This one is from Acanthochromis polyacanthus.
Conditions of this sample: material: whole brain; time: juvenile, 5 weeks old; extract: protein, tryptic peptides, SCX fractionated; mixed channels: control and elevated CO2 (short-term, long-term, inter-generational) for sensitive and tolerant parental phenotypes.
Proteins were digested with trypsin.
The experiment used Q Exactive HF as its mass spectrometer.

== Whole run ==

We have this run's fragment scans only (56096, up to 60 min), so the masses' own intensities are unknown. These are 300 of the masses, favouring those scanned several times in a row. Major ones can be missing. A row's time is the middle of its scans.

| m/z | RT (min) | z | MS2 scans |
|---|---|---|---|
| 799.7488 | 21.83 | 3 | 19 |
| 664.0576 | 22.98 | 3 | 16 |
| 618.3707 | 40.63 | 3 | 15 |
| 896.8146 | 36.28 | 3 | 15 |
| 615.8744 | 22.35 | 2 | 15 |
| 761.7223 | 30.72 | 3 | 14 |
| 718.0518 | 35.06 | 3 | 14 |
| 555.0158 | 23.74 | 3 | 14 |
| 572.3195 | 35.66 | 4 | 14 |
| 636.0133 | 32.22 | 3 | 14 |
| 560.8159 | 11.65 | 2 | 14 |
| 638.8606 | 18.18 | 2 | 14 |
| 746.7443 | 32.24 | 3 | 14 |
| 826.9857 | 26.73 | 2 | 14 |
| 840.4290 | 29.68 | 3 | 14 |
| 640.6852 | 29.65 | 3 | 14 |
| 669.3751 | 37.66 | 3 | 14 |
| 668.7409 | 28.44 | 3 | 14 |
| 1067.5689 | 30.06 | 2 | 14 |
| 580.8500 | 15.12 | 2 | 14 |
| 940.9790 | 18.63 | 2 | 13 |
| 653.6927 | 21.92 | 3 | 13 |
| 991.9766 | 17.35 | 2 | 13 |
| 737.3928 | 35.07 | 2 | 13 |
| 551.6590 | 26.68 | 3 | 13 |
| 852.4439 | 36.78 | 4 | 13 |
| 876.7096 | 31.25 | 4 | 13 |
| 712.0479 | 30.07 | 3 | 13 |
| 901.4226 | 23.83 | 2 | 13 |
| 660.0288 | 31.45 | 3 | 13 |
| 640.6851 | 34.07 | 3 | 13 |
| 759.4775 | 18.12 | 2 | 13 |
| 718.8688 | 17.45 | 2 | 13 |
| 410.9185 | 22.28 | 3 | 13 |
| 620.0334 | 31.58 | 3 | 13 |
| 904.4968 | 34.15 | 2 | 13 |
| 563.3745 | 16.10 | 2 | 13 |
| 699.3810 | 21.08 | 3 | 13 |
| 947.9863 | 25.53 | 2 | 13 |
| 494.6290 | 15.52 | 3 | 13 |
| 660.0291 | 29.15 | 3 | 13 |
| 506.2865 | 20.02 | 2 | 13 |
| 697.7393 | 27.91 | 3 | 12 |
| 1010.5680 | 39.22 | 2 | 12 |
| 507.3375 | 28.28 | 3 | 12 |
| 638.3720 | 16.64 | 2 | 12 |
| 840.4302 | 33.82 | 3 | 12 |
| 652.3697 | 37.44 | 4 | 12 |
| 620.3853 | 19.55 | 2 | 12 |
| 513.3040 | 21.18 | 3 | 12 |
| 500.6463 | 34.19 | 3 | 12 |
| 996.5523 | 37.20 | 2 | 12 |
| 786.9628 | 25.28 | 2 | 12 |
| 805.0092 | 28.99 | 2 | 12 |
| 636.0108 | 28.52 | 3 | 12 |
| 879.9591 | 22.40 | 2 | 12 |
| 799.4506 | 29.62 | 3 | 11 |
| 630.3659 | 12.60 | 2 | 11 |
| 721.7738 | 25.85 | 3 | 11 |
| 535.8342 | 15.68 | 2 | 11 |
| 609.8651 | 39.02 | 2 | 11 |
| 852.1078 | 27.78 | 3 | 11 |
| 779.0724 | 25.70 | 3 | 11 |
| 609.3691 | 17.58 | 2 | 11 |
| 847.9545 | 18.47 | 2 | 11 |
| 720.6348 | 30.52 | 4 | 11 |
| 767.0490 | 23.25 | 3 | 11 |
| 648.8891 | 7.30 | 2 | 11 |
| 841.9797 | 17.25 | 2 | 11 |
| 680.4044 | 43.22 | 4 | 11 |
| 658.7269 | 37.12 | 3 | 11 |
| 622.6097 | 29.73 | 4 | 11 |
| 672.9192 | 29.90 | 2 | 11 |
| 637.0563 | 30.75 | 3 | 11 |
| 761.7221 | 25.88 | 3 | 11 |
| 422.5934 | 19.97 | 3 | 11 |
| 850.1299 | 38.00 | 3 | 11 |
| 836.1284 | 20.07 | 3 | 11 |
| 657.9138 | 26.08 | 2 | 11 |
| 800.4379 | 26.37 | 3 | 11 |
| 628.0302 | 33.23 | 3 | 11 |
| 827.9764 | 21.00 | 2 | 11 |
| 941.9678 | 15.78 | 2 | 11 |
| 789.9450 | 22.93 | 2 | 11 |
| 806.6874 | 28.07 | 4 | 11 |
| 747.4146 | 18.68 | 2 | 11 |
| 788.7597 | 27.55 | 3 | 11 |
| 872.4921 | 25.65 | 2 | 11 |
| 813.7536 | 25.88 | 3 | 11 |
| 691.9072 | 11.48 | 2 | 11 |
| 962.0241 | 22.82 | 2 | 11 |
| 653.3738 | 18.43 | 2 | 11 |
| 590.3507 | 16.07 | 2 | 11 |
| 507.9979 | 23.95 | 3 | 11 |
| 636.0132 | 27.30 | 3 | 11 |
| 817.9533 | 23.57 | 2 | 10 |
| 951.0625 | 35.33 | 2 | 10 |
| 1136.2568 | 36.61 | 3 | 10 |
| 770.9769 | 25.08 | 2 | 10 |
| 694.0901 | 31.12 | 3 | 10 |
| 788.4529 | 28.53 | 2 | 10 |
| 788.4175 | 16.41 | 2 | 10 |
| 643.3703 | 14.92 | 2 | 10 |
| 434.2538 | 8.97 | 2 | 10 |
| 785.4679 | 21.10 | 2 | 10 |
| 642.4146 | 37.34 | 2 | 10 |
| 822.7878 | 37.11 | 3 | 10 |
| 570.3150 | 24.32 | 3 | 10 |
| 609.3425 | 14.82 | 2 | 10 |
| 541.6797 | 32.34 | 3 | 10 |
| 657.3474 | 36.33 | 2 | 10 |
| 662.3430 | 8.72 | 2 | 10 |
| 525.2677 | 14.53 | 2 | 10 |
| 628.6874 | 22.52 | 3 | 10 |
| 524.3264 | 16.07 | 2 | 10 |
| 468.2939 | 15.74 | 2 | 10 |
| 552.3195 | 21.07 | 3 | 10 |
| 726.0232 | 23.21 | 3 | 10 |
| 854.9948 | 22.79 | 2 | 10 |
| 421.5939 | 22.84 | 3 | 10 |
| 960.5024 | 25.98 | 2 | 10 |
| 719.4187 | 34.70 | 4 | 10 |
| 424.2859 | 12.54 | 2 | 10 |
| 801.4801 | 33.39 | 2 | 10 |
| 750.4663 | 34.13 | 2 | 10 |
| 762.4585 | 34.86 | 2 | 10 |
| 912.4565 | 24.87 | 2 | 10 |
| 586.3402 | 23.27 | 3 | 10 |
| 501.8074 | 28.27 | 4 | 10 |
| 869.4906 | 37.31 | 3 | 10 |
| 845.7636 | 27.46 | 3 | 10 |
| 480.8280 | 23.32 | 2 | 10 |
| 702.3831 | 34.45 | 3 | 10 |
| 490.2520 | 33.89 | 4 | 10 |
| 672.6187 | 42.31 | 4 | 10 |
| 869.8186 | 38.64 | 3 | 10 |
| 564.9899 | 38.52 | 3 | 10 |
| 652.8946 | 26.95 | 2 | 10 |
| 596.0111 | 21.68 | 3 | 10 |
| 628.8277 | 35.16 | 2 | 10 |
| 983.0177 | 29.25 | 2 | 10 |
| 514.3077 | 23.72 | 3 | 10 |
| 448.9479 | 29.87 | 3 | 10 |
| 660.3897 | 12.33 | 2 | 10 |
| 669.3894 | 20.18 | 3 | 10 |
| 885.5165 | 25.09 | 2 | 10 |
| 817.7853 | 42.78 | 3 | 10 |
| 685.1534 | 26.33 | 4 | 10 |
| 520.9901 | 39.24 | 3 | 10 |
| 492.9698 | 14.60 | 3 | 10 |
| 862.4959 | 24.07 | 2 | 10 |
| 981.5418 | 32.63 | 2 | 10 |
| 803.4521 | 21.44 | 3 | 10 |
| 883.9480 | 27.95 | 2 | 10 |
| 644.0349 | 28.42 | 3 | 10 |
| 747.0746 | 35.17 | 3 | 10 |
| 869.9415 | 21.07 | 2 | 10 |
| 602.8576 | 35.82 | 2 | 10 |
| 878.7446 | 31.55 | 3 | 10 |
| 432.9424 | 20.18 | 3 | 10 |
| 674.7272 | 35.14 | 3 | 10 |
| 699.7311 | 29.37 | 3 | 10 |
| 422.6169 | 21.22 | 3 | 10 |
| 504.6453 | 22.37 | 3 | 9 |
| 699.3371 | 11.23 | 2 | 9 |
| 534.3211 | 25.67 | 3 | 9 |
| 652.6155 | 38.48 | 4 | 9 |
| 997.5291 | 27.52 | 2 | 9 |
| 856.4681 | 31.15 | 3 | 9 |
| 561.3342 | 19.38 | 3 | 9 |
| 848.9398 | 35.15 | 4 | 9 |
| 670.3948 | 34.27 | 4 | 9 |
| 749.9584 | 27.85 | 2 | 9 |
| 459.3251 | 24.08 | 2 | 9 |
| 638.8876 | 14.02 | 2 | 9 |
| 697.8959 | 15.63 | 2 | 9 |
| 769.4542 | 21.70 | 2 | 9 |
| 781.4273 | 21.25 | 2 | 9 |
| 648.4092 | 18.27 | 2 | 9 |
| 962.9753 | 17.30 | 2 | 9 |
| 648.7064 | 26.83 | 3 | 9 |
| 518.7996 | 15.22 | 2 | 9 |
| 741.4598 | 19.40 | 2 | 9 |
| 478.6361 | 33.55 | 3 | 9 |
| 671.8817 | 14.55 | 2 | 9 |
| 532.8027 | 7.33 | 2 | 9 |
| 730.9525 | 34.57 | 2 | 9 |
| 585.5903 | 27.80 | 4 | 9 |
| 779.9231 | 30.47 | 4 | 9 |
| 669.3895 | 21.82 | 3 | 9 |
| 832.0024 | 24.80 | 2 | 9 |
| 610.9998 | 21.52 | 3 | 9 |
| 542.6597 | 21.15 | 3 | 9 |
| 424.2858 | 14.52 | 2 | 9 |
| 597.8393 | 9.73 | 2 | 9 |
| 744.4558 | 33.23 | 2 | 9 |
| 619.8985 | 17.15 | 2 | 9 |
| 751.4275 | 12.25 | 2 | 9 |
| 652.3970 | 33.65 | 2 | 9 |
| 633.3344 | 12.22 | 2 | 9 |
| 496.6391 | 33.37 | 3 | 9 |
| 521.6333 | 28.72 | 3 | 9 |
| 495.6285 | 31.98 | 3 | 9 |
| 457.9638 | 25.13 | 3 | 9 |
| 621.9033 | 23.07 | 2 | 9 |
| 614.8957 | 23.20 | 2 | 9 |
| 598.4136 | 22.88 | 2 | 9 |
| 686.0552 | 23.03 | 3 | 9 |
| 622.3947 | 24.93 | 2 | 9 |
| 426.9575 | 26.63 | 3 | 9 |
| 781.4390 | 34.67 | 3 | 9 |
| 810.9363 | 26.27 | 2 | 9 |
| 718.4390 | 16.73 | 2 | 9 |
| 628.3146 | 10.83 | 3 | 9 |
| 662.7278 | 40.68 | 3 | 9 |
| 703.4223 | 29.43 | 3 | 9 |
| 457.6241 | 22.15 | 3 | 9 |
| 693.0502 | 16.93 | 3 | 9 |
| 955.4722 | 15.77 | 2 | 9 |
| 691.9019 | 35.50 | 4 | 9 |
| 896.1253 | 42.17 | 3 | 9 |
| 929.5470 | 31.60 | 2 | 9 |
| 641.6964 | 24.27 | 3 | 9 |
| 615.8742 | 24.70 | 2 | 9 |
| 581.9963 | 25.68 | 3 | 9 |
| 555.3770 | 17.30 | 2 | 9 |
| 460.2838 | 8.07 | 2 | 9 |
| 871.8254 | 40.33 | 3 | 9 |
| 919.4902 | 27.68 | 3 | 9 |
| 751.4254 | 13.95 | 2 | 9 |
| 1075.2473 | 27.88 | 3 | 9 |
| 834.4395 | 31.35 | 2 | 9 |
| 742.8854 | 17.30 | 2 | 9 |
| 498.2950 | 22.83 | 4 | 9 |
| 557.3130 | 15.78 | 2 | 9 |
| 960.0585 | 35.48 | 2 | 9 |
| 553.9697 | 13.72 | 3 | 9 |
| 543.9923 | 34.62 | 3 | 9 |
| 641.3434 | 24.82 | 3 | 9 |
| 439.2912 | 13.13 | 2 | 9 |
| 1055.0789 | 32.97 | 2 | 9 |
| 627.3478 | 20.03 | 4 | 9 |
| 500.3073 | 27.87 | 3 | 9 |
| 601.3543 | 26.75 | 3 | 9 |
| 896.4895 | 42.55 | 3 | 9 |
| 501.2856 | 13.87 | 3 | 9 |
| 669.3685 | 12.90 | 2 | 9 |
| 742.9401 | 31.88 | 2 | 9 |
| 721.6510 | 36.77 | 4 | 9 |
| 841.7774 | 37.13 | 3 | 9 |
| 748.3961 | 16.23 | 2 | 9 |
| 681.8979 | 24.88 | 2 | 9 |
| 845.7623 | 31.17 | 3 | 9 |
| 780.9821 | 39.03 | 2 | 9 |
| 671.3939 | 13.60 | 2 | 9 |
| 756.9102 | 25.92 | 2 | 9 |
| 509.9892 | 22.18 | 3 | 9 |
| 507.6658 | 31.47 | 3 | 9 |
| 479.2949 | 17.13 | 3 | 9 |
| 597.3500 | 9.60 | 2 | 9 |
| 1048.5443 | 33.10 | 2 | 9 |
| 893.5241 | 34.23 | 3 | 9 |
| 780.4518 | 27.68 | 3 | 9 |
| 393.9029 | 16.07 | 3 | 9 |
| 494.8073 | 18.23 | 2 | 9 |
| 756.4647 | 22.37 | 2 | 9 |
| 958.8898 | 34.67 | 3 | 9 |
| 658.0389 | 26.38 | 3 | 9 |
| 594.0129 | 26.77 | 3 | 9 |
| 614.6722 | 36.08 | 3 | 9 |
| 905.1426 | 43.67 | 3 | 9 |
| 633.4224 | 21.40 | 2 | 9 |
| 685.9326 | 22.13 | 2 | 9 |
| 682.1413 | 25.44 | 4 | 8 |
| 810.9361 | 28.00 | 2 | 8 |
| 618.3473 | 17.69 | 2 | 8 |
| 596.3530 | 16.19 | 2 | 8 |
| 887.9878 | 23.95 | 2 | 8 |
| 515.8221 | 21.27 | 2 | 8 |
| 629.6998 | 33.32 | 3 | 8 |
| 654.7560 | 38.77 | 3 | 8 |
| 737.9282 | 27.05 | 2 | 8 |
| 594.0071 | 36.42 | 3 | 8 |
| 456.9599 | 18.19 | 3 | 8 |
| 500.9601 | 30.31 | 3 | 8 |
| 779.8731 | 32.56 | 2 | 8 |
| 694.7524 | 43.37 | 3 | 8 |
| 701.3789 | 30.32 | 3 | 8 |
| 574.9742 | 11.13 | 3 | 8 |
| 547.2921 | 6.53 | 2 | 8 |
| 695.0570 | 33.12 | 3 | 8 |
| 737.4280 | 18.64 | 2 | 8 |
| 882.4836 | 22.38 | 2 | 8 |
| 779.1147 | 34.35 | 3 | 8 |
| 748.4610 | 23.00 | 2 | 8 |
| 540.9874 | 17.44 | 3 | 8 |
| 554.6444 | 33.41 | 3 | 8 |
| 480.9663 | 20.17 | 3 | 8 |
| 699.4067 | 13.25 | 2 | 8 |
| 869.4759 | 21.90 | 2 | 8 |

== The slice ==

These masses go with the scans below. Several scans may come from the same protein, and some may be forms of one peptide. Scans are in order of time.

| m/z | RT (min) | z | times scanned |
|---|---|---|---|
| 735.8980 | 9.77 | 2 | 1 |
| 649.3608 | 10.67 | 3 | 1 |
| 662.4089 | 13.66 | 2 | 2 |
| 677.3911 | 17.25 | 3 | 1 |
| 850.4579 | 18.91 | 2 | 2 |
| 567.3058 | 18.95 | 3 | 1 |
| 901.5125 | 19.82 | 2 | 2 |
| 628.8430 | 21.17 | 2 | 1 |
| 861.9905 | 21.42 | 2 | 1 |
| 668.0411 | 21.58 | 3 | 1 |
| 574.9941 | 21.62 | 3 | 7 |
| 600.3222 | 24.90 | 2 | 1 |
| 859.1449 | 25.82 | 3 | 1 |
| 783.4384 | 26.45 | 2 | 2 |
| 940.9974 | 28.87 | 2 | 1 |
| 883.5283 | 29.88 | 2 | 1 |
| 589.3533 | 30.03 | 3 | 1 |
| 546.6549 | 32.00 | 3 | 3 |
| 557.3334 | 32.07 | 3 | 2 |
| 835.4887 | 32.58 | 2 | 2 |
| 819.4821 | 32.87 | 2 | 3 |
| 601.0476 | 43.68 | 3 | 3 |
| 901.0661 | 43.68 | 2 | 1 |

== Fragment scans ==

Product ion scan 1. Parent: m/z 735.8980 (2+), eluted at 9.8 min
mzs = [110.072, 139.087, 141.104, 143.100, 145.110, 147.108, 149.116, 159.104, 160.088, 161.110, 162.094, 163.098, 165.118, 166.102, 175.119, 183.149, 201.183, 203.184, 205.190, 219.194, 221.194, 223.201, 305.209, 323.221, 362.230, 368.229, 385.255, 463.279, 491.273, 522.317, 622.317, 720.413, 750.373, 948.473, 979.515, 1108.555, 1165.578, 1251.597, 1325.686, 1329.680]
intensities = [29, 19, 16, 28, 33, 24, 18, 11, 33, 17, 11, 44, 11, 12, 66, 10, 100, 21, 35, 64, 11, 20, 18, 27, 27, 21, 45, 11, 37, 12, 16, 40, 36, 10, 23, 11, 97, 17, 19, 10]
Annotation: none made
Call: unknown

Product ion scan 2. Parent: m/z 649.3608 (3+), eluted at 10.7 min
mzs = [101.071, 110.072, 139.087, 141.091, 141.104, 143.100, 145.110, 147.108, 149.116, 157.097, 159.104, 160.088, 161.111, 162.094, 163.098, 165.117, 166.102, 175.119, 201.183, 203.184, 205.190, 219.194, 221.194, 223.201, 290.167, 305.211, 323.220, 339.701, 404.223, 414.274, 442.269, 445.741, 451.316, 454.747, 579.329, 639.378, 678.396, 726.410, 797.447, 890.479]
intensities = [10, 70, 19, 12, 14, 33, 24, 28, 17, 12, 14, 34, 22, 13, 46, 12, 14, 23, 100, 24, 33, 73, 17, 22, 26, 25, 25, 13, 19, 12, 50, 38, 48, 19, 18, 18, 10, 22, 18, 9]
Annotation: 101.071 Imm-Q | 110.072 Imm-H | 290.167 b2++ | 305.211 tag ion | 339.701 b3++ | 404.223 b4++ | 414.274 a1 | 442.269 b1 | 445.741 b5-H2O++ | 451.316 y1 | 454.747 b5++ | 579.329 b2 | 639.378 y3 | 678.396 b3 | 726.410 y4 | 797.447 y5 | 890.479 b5-H2O
Call: [iTRAQ8plex]-HHVETLQASGMK[iTRAQ8plex] (confident)

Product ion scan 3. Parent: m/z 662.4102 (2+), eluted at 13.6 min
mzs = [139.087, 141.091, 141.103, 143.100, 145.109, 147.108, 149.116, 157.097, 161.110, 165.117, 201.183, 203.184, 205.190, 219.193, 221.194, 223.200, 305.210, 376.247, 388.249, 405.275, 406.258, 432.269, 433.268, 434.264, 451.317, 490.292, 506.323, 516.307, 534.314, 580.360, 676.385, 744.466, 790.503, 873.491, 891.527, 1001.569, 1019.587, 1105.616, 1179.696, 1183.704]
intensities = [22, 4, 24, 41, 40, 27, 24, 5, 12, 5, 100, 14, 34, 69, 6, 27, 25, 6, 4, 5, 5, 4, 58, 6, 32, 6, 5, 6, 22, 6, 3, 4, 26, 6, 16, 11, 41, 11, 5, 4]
Annotation: 305.210 tag ion | 376.247 b1 | 451.317 y1 | 506.323 a3 | 516.307 b3-H2O | 534.314 b3 | 580.360 y2 | 744.466 b5 | 790.503 y4 | 873.491 b6
Call: [iTRAQ8plex]-ATGLPEK[iTRAQ8plex] (probable)

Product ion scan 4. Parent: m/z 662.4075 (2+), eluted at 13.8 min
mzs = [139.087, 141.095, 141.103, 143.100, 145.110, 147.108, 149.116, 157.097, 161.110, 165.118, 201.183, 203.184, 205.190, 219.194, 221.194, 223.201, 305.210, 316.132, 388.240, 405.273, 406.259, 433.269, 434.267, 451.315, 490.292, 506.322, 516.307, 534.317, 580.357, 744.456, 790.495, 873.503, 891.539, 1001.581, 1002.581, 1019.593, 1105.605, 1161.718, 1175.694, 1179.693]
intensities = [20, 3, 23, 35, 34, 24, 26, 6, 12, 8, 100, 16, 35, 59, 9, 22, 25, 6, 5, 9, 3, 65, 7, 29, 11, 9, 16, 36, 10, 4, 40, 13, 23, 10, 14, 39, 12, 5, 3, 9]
Annotation: 305.210 tag ion | 451.315 y1 | 506.322 a3 | 516.307 b3-H2O | 534.317 b3 | 580.357 y2 | 744.456 b5 | 790.495 y4 | 873.503 b6
Call: [iTRAQ8plex]-ATGLPEK[iTRAQ8plex] (possible); or [iTRAQ8plex]-AGTLPEK[iTRAQ8plex] (unlikely); or [iTRAQ8plex]-ATGPLEK[iTRAQ8plex] (unlikely)
The peaks leave doubt about the order of one residue pair.

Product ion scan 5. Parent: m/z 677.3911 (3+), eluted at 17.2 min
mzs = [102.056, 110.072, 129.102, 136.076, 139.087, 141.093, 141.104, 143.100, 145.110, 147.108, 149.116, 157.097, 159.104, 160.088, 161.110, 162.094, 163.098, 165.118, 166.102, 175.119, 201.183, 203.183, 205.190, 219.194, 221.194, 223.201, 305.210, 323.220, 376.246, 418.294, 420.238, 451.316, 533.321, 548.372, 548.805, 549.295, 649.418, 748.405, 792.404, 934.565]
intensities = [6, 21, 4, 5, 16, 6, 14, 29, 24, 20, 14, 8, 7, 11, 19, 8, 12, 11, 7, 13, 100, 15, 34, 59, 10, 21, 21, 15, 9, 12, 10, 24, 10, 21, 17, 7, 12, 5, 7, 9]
Annotation: 102.056 Imm-E | 305.210 tag ion | 420.238 b1 | 451.316 y1 | 548.372 y2 | 548.805 b4++ | 934.565 y6
Call: [iTRAQ8plex]-DK[iTRAQ8plex]EDPFAAPK[iTRAQ8plex] (probable)

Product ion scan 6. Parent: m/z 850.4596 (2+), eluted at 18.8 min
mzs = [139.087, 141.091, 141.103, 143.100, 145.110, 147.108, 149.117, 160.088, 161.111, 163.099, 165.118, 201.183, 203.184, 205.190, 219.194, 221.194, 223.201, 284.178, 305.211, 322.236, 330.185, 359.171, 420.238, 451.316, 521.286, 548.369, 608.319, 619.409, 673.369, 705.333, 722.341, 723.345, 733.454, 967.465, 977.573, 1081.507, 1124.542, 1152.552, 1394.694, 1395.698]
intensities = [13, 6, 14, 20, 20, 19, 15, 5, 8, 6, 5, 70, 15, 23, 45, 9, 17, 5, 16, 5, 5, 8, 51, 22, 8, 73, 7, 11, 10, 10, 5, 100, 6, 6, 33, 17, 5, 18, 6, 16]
Annotation: 305.211 tag ion | 359.171 int PFN | 420.238 b1 | 451.316 y1 | 521.286 b2 | 548.369 y2 | 608.319 b3 | 619.409 y3 | 705.333 b4-H2O | 723.345 b4 | 733.454 y4 | 967.465 b6 | 977.573 y6 | 1081.507 b7 | 1152.552 b8
Call: [iTRAQ8plex]-DTSDPFNAPK[iTRAQ8plex] (confident)

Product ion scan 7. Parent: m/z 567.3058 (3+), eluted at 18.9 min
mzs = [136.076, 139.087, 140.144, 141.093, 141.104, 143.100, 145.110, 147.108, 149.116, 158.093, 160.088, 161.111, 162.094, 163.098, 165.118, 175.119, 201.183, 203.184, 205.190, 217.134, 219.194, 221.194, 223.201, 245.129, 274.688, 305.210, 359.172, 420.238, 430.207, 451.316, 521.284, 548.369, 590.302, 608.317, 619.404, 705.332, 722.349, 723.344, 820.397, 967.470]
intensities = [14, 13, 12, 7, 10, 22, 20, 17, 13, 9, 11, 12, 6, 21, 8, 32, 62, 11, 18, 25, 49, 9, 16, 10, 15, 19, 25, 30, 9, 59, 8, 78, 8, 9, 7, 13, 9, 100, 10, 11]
Same neutral mass as scan 6, in a different charge state and at about the same time. Shared peaks include scan 6's b1, b2, b3, b4, b6, y1, y2 and y3.
Annotation: 217.134 int PF-CO | 245.129 int PF | 274.688 y2++ | 305.210 tag ion | 359.172 int PFN | 420.238 b1 | 430.207 int PFNA | 451.316 y1 | 521.284 b2 | 548.369 y2 | 590.302 b3-H2O | 608.317 b3 | 619.404 y3 | 705.332 b4-H2O | 723.344 b4 | 820.397 b5 | 967.470 b6
Call: [iTRAQ8plex]-DTSDPFNAPK[iTRAQ8plex] (confident)

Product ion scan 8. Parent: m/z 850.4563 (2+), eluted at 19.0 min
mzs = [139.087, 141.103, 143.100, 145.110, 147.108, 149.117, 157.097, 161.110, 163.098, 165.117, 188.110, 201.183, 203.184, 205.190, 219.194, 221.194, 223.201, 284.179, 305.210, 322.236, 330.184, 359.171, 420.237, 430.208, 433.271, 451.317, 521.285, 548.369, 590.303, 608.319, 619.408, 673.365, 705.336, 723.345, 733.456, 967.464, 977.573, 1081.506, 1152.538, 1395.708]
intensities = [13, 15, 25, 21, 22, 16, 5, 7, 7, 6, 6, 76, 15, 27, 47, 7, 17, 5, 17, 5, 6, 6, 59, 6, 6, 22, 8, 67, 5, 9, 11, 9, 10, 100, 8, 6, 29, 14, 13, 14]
Same neutral mass as scan 7, at another charge and at about the same time. Recurring here: that scan's b1, b2, b3, b4, b6, y1, y2 and y3.
Annotation: 305.210 tag ion | 359.171 int PFN | 420.237 b1 | 430.208 int PFNA | 451.317 y1 | 521.285 b2 | 548.369 y2 | 590.303 b3-H2O | 608.319 b3 | 619.408 y3 | 705.336 b4-H2O | 723.345 b4 | 733.456 y4 | 967.464 b6 | 977.573 y6 | 1081.506 b7 | 1152.538 b8
Call: [iTRAQ8plex]-DTSDPFNAPK[iTRAQ8plex] (confident)

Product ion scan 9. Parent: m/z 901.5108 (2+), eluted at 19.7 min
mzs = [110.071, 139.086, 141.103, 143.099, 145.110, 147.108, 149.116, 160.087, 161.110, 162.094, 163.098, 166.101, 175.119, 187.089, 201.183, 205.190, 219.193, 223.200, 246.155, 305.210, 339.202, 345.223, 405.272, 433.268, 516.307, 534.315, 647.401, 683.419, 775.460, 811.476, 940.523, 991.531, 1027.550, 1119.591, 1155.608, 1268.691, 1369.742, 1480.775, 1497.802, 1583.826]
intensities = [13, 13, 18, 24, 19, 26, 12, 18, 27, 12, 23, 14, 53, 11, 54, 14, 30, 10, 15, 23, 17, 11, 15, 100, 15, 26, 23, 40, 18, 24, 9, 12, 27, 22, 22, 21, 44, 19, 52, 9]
Annotation: 175.119 y1 | 246.155 y2 | 305.210 tag ion | 339.202 int QPL | 345.223 y3 | 405.272 a1 | 433.268 b1 | 516.307 b2-H2O | 534.315 b2 | 647.401 b3 | 683.419 y6 | 775.460 b4 | 811.476 y7 | 940.523 y8 | 991.531 b6 | 1027.550 y9 | 1119.591 b7 | 1155.608 y10 | 1268.691 y11 | 1369.742 y12
Call: [iTRAQ8plex]-QTLQSEQPLQVAR (confident)

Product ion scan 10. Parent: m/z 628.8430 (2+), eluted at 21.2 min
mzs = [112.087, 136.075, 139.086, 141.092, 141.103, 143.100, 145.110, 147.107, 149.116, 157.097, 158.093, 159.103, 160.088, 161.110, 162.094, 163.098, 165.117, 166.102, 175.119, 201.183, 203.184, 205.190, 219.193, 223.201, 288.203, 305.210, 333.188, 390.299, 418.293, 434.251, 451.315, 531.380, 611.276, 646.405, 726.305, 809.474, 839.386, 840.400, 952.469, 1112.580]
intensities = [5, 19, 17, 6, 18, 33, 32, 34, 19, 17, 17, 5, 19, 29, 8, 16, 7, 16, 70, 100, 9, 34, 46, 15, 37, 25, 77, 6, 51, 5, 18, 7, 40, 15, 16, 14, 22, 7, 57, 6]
Annotation: 112.087 Imm-R-NH3 | 136.075 Imm-Y | 158.093 y1-NH3 | 175.119 y1 | 305.210 tag ion | 333.188 y3 | 390.299 a1 | 418.293 b1 | 531.380 b2 | 611.276 y5 | 646.405 b3 | 726.305 y6 | 809.474 b4 | 839.386 y7
Call: [iTRAQ8plex]-LIDYDSAR (confident)

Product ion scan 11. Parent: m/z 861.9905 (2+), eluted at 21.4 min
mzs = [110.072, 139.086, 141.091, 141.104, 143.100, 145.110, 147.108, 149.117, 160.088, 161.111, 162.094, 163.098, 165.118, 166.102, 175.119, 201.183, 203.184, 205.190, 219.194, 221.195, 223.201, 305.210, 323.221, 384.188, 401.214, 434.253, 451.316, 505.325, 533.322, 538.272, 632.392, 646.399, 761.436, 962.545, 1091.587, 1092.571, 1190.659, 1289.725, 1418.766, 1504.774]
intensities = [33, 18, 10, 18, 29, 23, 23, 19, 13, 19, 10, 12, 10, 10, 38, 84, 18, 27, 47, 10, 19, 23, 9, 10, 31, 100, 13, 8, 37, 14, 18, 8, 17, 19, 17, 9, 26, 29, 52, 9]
Annotation: 110.072 Imm-H | 175.119 y1 | 384.188 y3-NH3 | 401.214 y3 | 434.253 b1 | 505.325 a2 | 533.322 b2 | 538.272 y4 | 632.392 b3 | 761.436 b4 | 962.545 y8 | 1091.587 y9 | 1190.659 y10 | 1289.725 y11
Call: [iTRAQ8plex]-EVVETPLLHPER (confident)

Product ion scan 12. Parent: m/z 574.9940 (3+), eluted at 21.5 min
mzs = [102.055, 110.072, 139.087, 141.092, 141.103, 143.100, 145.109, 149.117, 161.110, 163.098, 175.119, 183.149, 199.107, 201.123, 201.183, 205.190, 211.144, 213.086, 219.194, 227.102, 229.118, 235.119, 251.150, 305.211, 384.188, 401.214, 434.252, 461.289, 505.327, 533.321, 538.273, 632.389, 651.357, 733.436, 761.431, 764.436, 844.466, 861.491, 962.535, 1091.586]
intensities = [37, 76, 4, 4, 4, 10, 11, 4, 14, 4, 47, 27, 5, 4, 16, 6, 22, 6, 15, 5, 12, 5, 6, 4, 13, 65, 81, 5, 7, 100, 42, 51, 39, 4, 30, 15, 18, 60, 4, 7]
Same neutral mass as scan 11, in a different charge state and at about the same time. Recurring here: that scan's b2, b3, b4, y1, y3, y4, y8 and y9.
Annotation: 102.055 Imm-E | 110.072 Imm-H | 175.119 y1 | 183.149 int PL-CO | 199.107 int TP | 201.123 int VE-CO | 211.144 int PL | 227.102 int PE | 229.118 int VE | 235.119 int HP | 251.150 int LH | 305.211 tag ion | 384.188 y3-NH3 | 401.214 y3 | 434.252 b1 | 461.289 int PLLH | 505.327 a2 | 533.321 b2 | 538.273 y4 | 632.389 b3 | 651.357 y5 | 733.436 a4 | 761.431 b4 | 764.436 y6 | 844.466 b5-H2O | 861.491 y7 | 962.535 y8 | 1091.586 y9
Call: [iTRAQ8plex]-EVVETPLLHPER (confident)

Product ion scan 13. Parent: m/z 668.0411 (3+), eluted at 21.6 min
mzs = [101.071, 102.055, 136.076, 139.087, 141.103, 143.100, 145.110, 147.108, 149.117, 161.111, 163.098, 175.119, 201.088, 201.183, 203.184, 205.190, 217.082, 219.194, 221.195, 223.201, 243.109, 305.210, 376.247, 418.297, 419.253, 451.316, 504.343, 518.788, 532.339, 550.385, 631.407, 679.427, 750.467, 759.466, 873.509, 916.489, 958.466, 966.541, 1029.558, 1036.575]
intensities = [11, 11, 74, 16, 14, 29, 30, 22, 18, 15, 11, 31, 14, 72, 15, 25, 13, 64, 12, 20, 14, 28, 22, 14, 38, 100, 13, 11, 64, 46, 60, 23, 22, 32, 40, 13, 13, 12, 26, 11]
Annotation: 101.071 Imm-Q | 102.055 Imm-E | 136.076 Imm-Y | 201.088 int EA | 217.082 int SE | 243.109 int QN | 305.210 tag ion | 419.253 b1 | 451.316 y1 | 504.343 a2 | 532.339 b2 | 550.385 y2 | 631.407 b3 | 679.427 y3 | 750.467 y4 | 759.466 b4 | 873.509 b5 | 966.541 y6 | 1036.575 b6
Call: [iTRAQ8plex]-NLVQNYSEAEVK[iTRAQ8plex] (confident)

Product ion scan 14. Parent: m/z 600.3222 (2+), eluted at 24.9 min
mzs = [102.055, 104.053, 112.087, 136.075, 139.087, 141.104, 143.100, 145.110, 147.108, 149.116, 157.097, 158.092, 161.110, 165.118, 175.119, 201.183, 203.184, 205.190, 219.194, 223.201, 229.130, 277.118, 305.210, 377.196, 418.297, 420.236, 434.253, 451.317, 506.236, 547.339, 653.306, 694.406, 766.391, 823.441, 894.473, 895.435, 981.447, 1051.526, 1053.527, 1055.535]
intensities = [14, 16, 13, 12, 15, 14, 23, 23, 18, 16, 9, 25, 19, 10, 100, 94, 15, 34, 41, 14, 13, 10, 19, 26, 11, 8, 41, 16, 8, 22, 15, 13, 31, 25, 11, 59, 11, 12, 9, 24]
Annotation: 102.055 Imm-E | 104.053 Imm-M | 112.087 Imm-R-NH3 | 158.092 y1-NH3 | 175.119 y1 | 229.130 y2-NH3 | 305.210 tag ion | 377.196 y3 | 434.253 b1 | 506.236 y4 | 547.339 b2 | 653.306 y5 | 694.406 b3 | 766.391 y6 | 823.441 b4
Call: [iTRAQ8plex]-ELFEMAR (confident)

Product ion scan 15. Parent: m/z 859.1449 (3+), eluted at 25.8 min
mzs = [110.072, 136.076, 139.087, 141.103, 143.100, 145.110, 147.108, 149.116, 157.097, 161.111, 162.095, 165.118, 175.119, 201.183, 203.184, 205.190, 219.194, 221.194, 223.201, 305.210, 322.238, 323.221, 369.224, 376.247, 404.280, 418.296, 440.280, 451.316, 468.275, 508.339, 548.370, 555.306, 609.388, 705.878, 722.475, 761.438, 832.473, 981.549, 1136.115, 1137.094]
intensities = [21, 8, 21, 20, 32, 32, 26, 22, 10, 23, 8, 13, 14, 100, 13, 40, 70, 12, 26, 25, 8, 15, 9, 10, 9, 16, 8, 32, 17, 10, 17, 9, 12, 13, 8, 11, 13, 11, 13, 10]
Annotation: none made
Call: unidentified

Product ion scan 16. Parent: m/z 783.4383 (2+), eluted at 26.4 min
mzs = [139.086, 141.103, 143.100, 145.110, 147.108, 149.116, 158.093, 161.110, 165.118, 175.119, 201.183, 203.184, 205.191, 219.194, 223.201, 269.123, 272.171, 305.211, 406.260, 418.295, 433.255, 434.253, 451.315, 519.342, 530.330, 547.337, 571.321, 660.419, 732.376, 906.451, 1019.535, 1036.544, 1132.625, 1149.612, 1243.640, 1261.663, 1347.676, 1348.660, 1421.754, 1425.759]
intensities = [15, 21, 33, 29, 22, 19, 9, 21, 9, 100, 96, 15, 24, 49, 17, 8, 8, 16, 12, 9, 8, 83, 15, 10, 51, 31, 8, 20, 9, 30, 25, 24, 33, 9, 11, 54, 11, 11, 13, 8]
Annotation: 158.093 y1-NH3 | 175.119 y1 | 305.211 tag ion | 406.260 a1 | 434.253 b1 | 519.342 a2 | 530.330 y4 | 547.337 b2 | 660.419 b3 | 732.376 y6 | 906.451 y8 | 1019.535 y9 | 1036.544 b7 | 1132.625 y10 | 1149.612 b8
Call: [iTRAQ8plex]-ELLSSSDIIER (confident)

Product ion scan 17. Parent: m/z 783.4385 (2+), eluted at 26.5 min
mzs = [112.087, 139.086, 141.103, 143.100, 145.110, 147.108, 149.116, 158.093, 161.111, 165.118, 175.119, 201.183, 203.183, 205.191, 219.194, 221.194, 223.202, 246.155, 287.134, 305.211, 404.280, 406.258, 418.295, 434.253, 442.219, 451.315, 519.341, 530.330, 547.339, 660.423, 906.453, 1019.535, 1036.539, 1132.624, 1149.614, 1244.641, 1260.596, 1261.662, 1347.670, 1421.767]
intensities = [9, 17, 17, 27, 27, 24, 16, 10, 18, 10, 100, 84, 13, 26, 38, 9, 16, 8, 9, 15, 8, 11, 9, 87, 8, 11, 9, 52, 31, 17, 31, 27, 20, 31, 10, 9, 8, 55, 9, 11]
The same precursor as scan 16 and at about the same time. Shared peaks include that scan's b2, b3, b7, y1, y4, y8, y9 and y10.
Annotation: 112.087 Imm-R-NH3 | 158.093 y1-NH3 | 175.119 y1 | 287.134 y2-NH3 | 305.211 tag ion | 406.258 a1 | 434.253 b1 | 519.341 a2 | 530.330 y4 | 547.339 b2 | 660.423 b3 | 906.453 y8 | 1019.535 y9 | 1036.539 b7 | 1132.624 y10
Call: [iTRAQ8plex]-ELLSSSDIIER (confident)

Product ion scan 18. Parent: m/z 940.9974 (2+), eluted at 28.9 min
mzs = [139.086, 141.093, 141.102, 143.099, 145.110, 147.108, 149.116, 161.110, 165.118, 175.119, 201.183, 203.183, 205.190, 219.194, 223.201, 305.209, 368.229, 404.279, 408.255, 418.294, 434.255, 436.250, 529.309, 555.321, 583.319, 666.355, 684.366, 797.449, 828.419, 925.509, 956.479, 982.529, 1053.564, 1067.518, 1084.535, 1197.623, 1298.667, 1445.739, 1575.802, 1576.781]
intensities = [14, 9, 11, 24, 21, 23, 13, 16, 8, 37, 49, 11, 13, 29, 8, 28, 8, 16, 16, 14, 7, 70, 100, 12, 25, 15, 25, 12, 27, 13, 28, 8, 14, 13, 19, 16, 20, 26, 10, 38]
Annotation: 175.119 y1 | 305.209 tag ion | 368.229 y3-NH3 | 408.255 a1 | 436.250 b1 | 529.309 y5 | 555.321 a2 | 583.319 b2 | 666.355 b3-H2O | 684.366 b3 | 797.449 b4 | 828.419 y8 | 925.509 b5 | 956.479 y10 | 982.529 b6 | 1053.564 b7 | 1067.518 y11-NH3 | 1084.535 y11 | 1197.623 y12 | 1298.667 y13 | 1445.739 y14
Call: [iTRAQ8plex]-MFTIQGAPSDSGPLR (confident)

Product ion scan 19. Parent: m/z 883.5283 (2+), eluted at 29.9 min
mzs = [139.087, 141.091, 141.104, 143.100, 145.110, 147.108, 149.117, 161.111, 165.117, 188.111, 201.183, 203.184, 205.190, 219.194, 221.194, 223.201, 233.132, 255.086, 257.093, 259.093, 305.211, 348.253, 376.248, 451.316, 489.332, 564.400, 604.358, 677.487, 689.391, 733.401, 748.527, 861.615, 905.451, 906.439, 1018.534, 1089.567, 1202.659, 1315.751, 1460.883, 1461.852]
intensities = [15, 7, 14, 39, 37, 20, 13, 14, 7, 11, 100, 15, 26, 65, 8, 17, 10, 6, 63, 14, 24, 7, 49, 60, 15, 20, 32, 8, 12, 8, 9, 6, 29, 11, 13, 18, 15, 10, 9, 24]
Annotation: 305.211 tag ion | 348.253 a1 | 376.248 b1 | 451.316 y1 | 489.332 b2 | 564.400 y2 | 604.358 b3 | 677.487 y3 | 733.401 b4 | 748.527 y4 | 861.615 y5 | 905.451 b6 | 1018.534 b7 | 1089.567 b8 | 1202.659 b9 | 1315.751 b10
Call: [iTRAQ8plex]-ALDEGDIALLK[iTRAQ8plex] (confident)

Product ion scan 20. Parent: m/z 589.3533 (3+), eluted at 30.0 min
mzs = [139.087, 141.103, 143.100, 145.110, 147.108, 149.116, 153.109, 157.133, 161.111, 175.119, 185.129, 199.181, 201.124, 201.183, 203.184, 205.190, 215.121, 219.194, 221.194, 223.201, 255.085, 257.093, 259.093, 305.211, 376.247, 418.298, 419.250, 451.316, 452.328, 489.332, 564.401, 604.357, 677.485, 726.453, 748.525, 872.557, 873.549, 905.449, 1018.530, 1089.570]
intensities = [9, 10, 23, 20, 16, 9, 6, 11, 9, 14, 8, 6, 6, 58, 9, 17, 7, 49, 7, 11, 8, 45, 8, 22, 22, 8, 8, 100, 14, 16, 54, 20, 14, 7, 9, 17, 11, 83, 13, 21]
The same neutral mass as scan 19, in a different charge state and at about the same time. Recurring here: scan 19's b3, b6, b7, b8, y1, y2, y3 and y4.
Annotation: 157.133 int IA-CO | 185.129 int IA | 305.211 tag ion | 376.247 b1 | 451.316 y1 | 489.332 b2 | 564.401 y2 | 604.357 b3 | 677.485 y3 | 748.525 y4 | 905.449 b6 | 1018.530 b7 | 1089.570 b8
Call: [iTRAQ8plex]-ALDEGDIALLK[iTRAQ8plex] (confident)

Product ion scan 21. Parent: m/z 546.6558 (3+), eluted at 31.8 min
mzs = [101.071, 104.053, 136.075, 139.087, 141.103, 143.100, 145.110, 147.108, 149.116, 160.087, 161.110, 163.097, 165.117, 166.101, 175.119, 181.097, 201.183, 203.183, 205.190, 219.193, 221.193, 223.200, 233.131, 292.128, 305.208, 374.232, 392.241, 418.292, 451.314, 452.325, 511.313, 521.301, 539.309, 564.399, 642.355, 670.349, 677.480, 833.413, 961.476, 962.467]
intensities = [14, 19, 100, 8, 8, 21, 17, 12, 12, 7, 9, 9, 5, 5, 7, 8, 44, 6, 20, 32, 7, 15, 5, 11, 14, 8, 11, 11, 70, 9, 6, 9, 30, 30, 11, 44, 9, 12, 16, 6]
Annotation: 101.071 Imm-Q | 104.053 Imm-M | 136.075 Imm-Y | 292.128 int YQ | 305.208 tag ion | 392.241 b1 | 451.314 y1 | 511.313 a2 | 521.301 b2-H2O | 539.309 b2 | 564.399 y2 | 642.355 a3 | 670.349 b3 | 677.480 y3 | 833.413 b4 | 961.476 b5
Call: [iTRAQ8plex]-SFMYQLLK[iTRAQ8plex] (confident)

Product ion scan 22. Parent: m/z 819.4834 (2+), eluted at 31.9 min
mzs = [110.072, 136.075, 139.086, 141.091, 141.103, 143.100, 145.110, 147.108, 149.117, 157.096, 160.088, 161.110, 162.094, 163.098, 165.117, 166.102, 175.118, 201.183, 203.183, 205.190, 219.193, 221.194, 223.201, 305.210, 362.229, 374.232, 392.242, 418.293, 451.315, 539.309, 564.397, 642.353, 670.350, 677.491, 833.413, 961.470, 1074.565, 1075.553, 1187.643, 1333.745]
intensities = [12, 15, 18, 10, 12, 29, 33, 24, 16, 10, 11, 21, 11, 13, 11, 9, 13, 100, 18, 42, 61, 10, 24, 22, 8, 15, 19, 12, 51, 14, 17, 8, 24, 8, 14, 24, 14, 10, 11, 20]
Same neutral mass as scan 21, at another charge and at about the same time. The peaks in common include that scan's b1, b2, b3, b4, b5, y1, y2 and y3.
Annotation: 136.075 Imm-Y | 305.210 tag ion | 392.242 b1 | 451.315 y1 | 539.309 b2 | 564.397 y2 | 642.353 a3 | 670.350 b3 | 677.491 y3 | 833.413 b4 | 961.470 b5 | 1074.565 b6 | 1187.643 b7
Call: [iTRAQ8plex]-SFMYQLLK[iTRAQ8plex] (confident)

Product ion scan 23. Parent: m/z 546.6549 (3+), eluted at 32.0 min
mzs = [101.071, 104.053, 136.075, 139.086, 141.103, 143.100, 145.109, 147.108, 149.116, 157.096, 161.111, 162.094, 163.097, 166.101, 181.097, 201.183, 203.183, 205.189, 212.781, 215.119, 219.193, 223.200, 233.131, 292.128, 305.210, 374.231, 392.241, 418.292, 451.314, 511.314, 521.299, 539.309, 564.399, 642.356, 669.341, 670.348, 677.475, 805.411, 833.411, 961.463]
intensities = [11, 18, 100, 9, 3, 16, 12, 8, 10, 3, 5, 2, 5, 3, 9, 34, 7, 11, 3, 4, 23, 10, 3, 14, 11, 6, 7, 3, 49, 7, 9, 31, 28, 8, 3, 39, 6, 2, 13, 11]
Same precursor as scan 21 and at about the same time. The peaks in common include scan 21's b1, b2, b3, b4, b5, y1, y2 and y3.
Annotation: 101.071 Imm-Q | 104.053 Imm-M | 136.075 Imm-Y | 292.128 int YQ | 305.210 tag ion | 392.241 b1 | 451.314 y1 | 511.314 a2 | 521.299 b2-H2O | 539.309 b2 | 564.399 y2 | 642.356 a3 | 670.348 b3 | 677.475 y3 | 805.411 a4 | 833.411 b4 | 961.463 b5
Call: [iTRAQ8plex]-SFMYQLLK[iTRAQ8plex] (confident)

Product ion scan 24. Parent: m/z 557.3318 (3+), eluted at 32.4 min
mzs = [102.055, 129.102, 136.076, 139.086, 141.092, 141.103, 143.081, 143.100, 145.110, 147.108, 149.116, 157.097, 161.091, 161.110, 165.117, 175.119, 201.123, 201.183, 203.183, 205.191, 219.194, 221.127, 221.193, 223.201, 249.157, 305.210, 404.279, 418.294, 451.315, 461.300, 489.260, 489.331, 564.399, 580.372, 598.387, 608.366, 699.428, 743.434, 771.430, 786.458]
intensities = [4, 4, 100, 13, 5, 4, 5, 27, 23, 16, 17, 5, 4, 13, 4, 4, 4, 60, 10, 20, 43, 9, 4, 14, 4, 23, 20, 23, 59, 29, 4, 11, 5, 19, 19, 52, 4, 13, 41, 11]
Annotation: 136.076 Imm-Y | 201.123 int IS | 305.210 tag ion | 404.279 b1 | 451.315 y1 | 461.300 b2 | 580.372 a3 | 598.387 y2 | 608.366 b3 | 699.428 y3 | 743.434 a4 | 771.430 b4 | 786.458 y4
Call: [iTRAQ8plex]-VGFYISTFK[iTRAQ8plex] (confident)

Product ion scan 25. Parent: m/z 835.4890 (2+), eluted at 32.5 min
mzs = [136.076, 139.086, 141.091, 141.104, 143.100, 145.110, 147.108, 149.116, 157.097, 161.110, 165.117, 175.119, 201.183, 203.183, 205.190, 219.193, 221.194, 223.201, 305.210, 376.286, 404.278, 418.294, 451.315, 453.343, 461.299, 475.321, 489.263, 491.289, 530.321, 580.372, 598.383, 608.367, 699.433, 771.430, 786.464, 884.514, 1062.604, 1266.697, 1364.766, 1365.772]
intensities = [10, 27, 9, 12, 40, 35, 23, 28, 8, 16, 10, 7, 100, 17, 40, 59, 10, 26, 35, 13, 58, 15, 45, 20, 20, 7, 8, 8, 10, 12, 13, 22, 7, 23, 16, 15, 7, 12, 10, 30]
Same neutral mass as scan 24, in a different charge state and at about the same time. The peaks in common include that scan's b1, b2, b3, b4, y1, y2, y3 and y4.
Annotation: 136.076 Imm-Y | 305.210 tag ion | 376.286 a1 | 404.278 b1 | 451.315 y1 | 461.299 b2 | 580.372 a3 | 598.383 y2 | 608.367 b3 | 699.433 y3 | 771.430 b4 | 786.464 y4 | 884.514 b5 | 1062.604 y6 | 1266.697 y8
Call: [iTRAQ8plex]-VGFYISTFK[iTRAQ8plex] (confident)

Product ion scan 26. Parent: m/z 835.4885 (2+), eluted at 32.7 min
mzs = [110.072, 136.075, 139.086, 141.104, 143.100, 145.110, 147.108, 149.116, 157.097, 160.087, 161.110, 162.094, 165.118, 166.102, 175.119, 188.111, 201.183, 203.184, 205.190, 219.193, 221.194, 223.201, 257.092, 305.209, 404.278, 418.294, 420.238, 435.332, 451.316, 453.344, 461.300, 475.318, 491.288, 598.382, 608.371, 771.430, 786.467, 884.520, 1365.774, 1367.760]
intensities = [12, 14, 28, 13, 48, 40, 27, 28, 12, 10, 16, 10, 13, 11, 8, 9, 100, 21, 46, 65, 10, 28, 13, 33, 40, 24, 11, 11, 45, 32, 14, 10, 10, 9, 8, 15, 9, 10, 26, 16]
Same precursor as scan 25 and at about the same time. Shared peaks include that scan's b1, b2, b3, b4, b5, y1, y2 and y4.
Annotation: 136.075 Imm-Y | 305.209 tag ion | 404.278 b1 | 451.316 y1 | 461.300 b2 | 598.382 y2 | 608.371 b3 | 771.430 b4 | 786.467 y4 | 884.520 b5
Call: [iTRAQ8plex]-VGFYISTFK[iTRAQ8plex] (confident)

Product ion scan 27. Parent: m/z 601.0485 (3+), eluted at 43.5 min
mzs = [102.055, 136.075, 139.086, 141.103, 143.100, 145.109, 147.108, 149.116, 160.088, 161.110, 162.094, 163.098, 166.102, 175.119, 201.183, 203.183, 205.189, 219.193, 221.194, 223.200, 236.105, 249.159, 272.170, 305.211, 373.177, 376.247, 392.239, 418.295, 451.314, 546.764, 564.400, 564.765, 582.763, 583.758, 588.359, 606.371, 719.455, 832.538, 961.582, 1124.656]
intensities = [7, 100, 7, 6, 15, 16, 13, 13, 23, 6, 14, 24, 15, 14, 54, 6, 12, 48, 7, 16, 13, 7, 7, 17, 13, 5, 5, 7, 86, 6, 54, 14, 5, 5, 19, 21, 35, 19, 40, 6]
Annotation: 102.055 Imm-E | 136.075 Imm-Y | 305.211 tag ion | 392.239 b1 | 451.314 y1 | 564.400 y2 | 588.359 b3-H2O | 606.371 b3 | 719.455 b4 | 832.538 b5 | 961.582 b6
Call: [iTRAQ8plex]-SLTLLEYLLK[iTRAQ8plex] (confident)

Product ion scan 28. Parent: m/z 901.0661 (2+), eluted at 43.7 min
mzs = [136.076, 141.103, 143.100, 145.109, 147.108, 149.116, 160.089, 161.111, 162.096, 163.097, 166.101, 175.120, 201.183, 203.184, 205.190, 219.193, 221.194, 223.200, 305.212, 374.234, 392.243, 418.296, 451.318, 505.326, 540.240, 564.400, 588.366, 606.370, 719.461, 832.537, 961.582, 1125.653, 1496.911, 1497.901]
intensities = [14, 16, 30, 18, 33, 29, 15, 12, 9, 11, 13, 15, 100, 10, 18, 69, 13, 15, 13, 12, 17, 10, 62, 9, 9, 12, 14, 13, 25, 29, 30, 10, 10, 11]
The same neutral mass as scan 27, at another charge and at about the same time. The peaks in common include that scan's b1, b3, b4, b5, b6, y1 and y2.
Annotation: 136.076 Imm-Y | 305.212 tag ion | 392.243 b1 | 451.318 y1 | 505.326 b2 | 564.400 y2 | 588.366 b3-H2O | 606.370 b3 | 719.461 b4 | 832.537 b5 | 961.582 b6
Call: [iTRAQ8plex]-SLTLLEYLLK[iTRAQ8plex] (confident)

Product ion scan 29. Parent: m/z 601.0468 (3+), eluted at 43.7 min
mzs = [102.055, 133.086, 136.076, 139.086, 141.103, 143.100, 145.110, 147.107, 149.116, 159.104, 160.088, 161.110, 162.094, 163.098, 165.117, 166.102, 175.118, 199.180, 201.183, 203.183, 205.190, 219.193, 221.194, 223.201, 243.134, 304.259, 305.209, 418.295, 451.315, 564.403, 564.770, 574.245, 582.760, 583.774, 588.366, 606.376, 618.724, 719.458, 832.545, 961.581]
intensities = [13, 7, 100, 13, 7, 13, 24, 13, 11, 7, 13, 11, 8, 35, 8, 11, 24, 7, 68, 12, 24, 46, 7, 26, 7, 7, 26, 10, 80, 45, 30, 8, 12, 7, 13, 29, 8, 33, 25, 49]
Same neutral mass as scan 28, at another charge and at about the same time. Shared peaks include that scan's b3, b4, b5, b6, y1 and y2.
Annotation: 102.055 Imm-E | 136.076 Imm-Y | 243.134 int LE | 451.315 y1 | 564.403 y2 | 588.366 b3-H2O | 606.376 b3 | 719.458 b4 | 832.545 b5 | 961.581 b6
Call: [iTRAQ8plex]-SLTLLEYLLK[iTRAQ8plex] (confident)

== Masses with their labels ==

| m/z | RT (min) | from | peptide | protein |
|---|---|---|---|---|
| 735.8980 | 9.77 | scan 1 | no label | - |
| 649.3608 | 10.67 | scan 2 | [iTRAQ8plex]-HHVETLQASGMK[iTRAQ8plex] | Amphiphysin (A0A3Q1EBN1) |
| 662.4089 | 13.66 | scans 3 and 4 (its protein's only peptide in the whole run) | [iTRAQ8plex]-ATGLPEK[iTRAQ8plex] | Cilia- and flagella-associated protein 45 (A0A3Q1EWZ4) (rests on one peptide) |
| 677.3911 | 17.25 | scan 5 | [iTRAQ8plex]-DK[iTRAQ8plex]EDPFAAPK[iTRAQ8plex] | Epsin 1b (A0A3Q1GPI0) |
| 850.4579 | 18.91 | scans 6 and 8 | [iTRAQ8plex]-DTSDPFNAPK[iTRAQ8plex] | Epsin 1b (A0A3Q1GPI0) |
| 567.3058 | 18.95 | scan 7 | [iTRAQ8plex]-DTSDPFNAPK[iTRAQ8plex] | Epsin 1b (A0A3Q1GPI0) |
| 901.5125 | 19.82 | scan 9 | [iTRAQ8plex]-QTLQSEQPLQVAR | 26S proteasome regulatory subunit 7 (A0A3Q1G1A8) |
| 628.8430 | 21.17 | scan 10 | [iTRAQ8plex]-LIDYDSAR | Amphiphysin (A0A3Q1EBN1) |
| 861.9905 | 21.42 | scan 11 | [iTRAQ8plex]-EVVETPLLHPER | 26S proteasome regulatory subunit 7 (A0A3Q1G1A8) |
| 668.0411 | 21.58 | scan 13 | [iTRAQ8plex]-NLVQNYSEAEVK[iTRAQ8plex] | Epsin 1b (A0A3Q1GPI0) |
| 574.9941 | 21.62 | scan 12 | [iTRAQ8plex]-EVVETPLLHPER | 26S proteasome regulatory subunit 7 (A0A3Q1G1A8) |
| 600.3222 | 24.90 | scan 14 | [iTRAQ8plex]-ELFEMAR | 26S proteasome regulatory subunit 7 (A0A3Q1G1A8) |
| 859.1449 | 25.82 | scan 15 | no label | - |
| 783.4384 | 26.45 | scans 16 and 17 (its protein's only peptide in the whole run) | [iTRAQ8plex]-ELLSSSDIIER | Phospholipid phosphatase 3 (A0A3Q1FDP1) (rests on one peptide) |
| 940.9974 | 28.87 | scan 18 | [iTRAQ8plex]-MFTIQGAPSDSGPLR | Amphiphysin (A0A3Q1EBN1) |
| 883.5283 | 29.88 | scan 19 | [iTRAQ8plex]-ALDEGDIALLK[iTRAQ8plex] | 26S proteasome regulatory subunit 7 (A0A3Q1G1A8) |
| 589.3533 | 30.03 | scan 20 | [iTRAQ8plex]-ALDEGDIALLK[iTRAQ8plex] | 26S proteasome regulatory subunit 7 (A0A3Q1G1A8) |
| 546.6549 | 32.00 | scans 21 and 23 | [iTRAQ8plex]-SFMYQLLK[iTRAQ8plex] | Cell division protein kinase 5 (A0A3Q1GVG8) |
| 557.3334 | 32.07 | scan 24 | [iTRAQ8plex]-VGFYISTFK[iTRAQ8plex] | Amphiphysin (A0A3Q1EBN1) |
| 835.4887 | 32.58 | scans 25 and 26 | [iTRAQ8plex]-VGFYISTFK[iTRAQ8plex] | Amphiphysin (A0A3Q1EBN1) |
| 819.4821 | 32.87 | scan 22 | [iTRAQ8plex]-SFMYQLLK[iTRAQ8plex] | Cell division protein kinase 5 (A0A3Q1GVG8) |
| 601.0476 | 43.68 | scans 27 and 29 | [iTRAQ8plex]-SLTLLEYLLK[iTRAQ8plex] | Epsin 1b (A0A3Q1GPI0) |
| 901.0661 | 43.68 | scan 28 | [iTRAQ8plex]-SLTLLEYLLK[iTRAQ8plex] | Epsin 1b (A0A3Q1GPI0) |

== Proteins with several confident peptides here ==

- Scans 2, 10, 18, 24, 25 and 26: 4 peptides of Amphiphysin (A0A3Q1EBN1). These scans cover residues 142-161, 199-207 and 242-256 of its 778 residues.
- Scans 5, 6, 7, 8, 13, 27, 28 and 29: 4 peptides of Epsin 1b (A0A3Q1GPI0). These scans cover residues 12-23, 76-85 and 326-345 of its 730 residues.
- Scans 9, 11, 12, 14, 19 and 20: 4 peptides of 26S proteasome regulatory subunit 7 (A0A3Q1G1A8). These scans cover residues 24-34, 85-97, 189-200 and 259-265 of its 433 residues.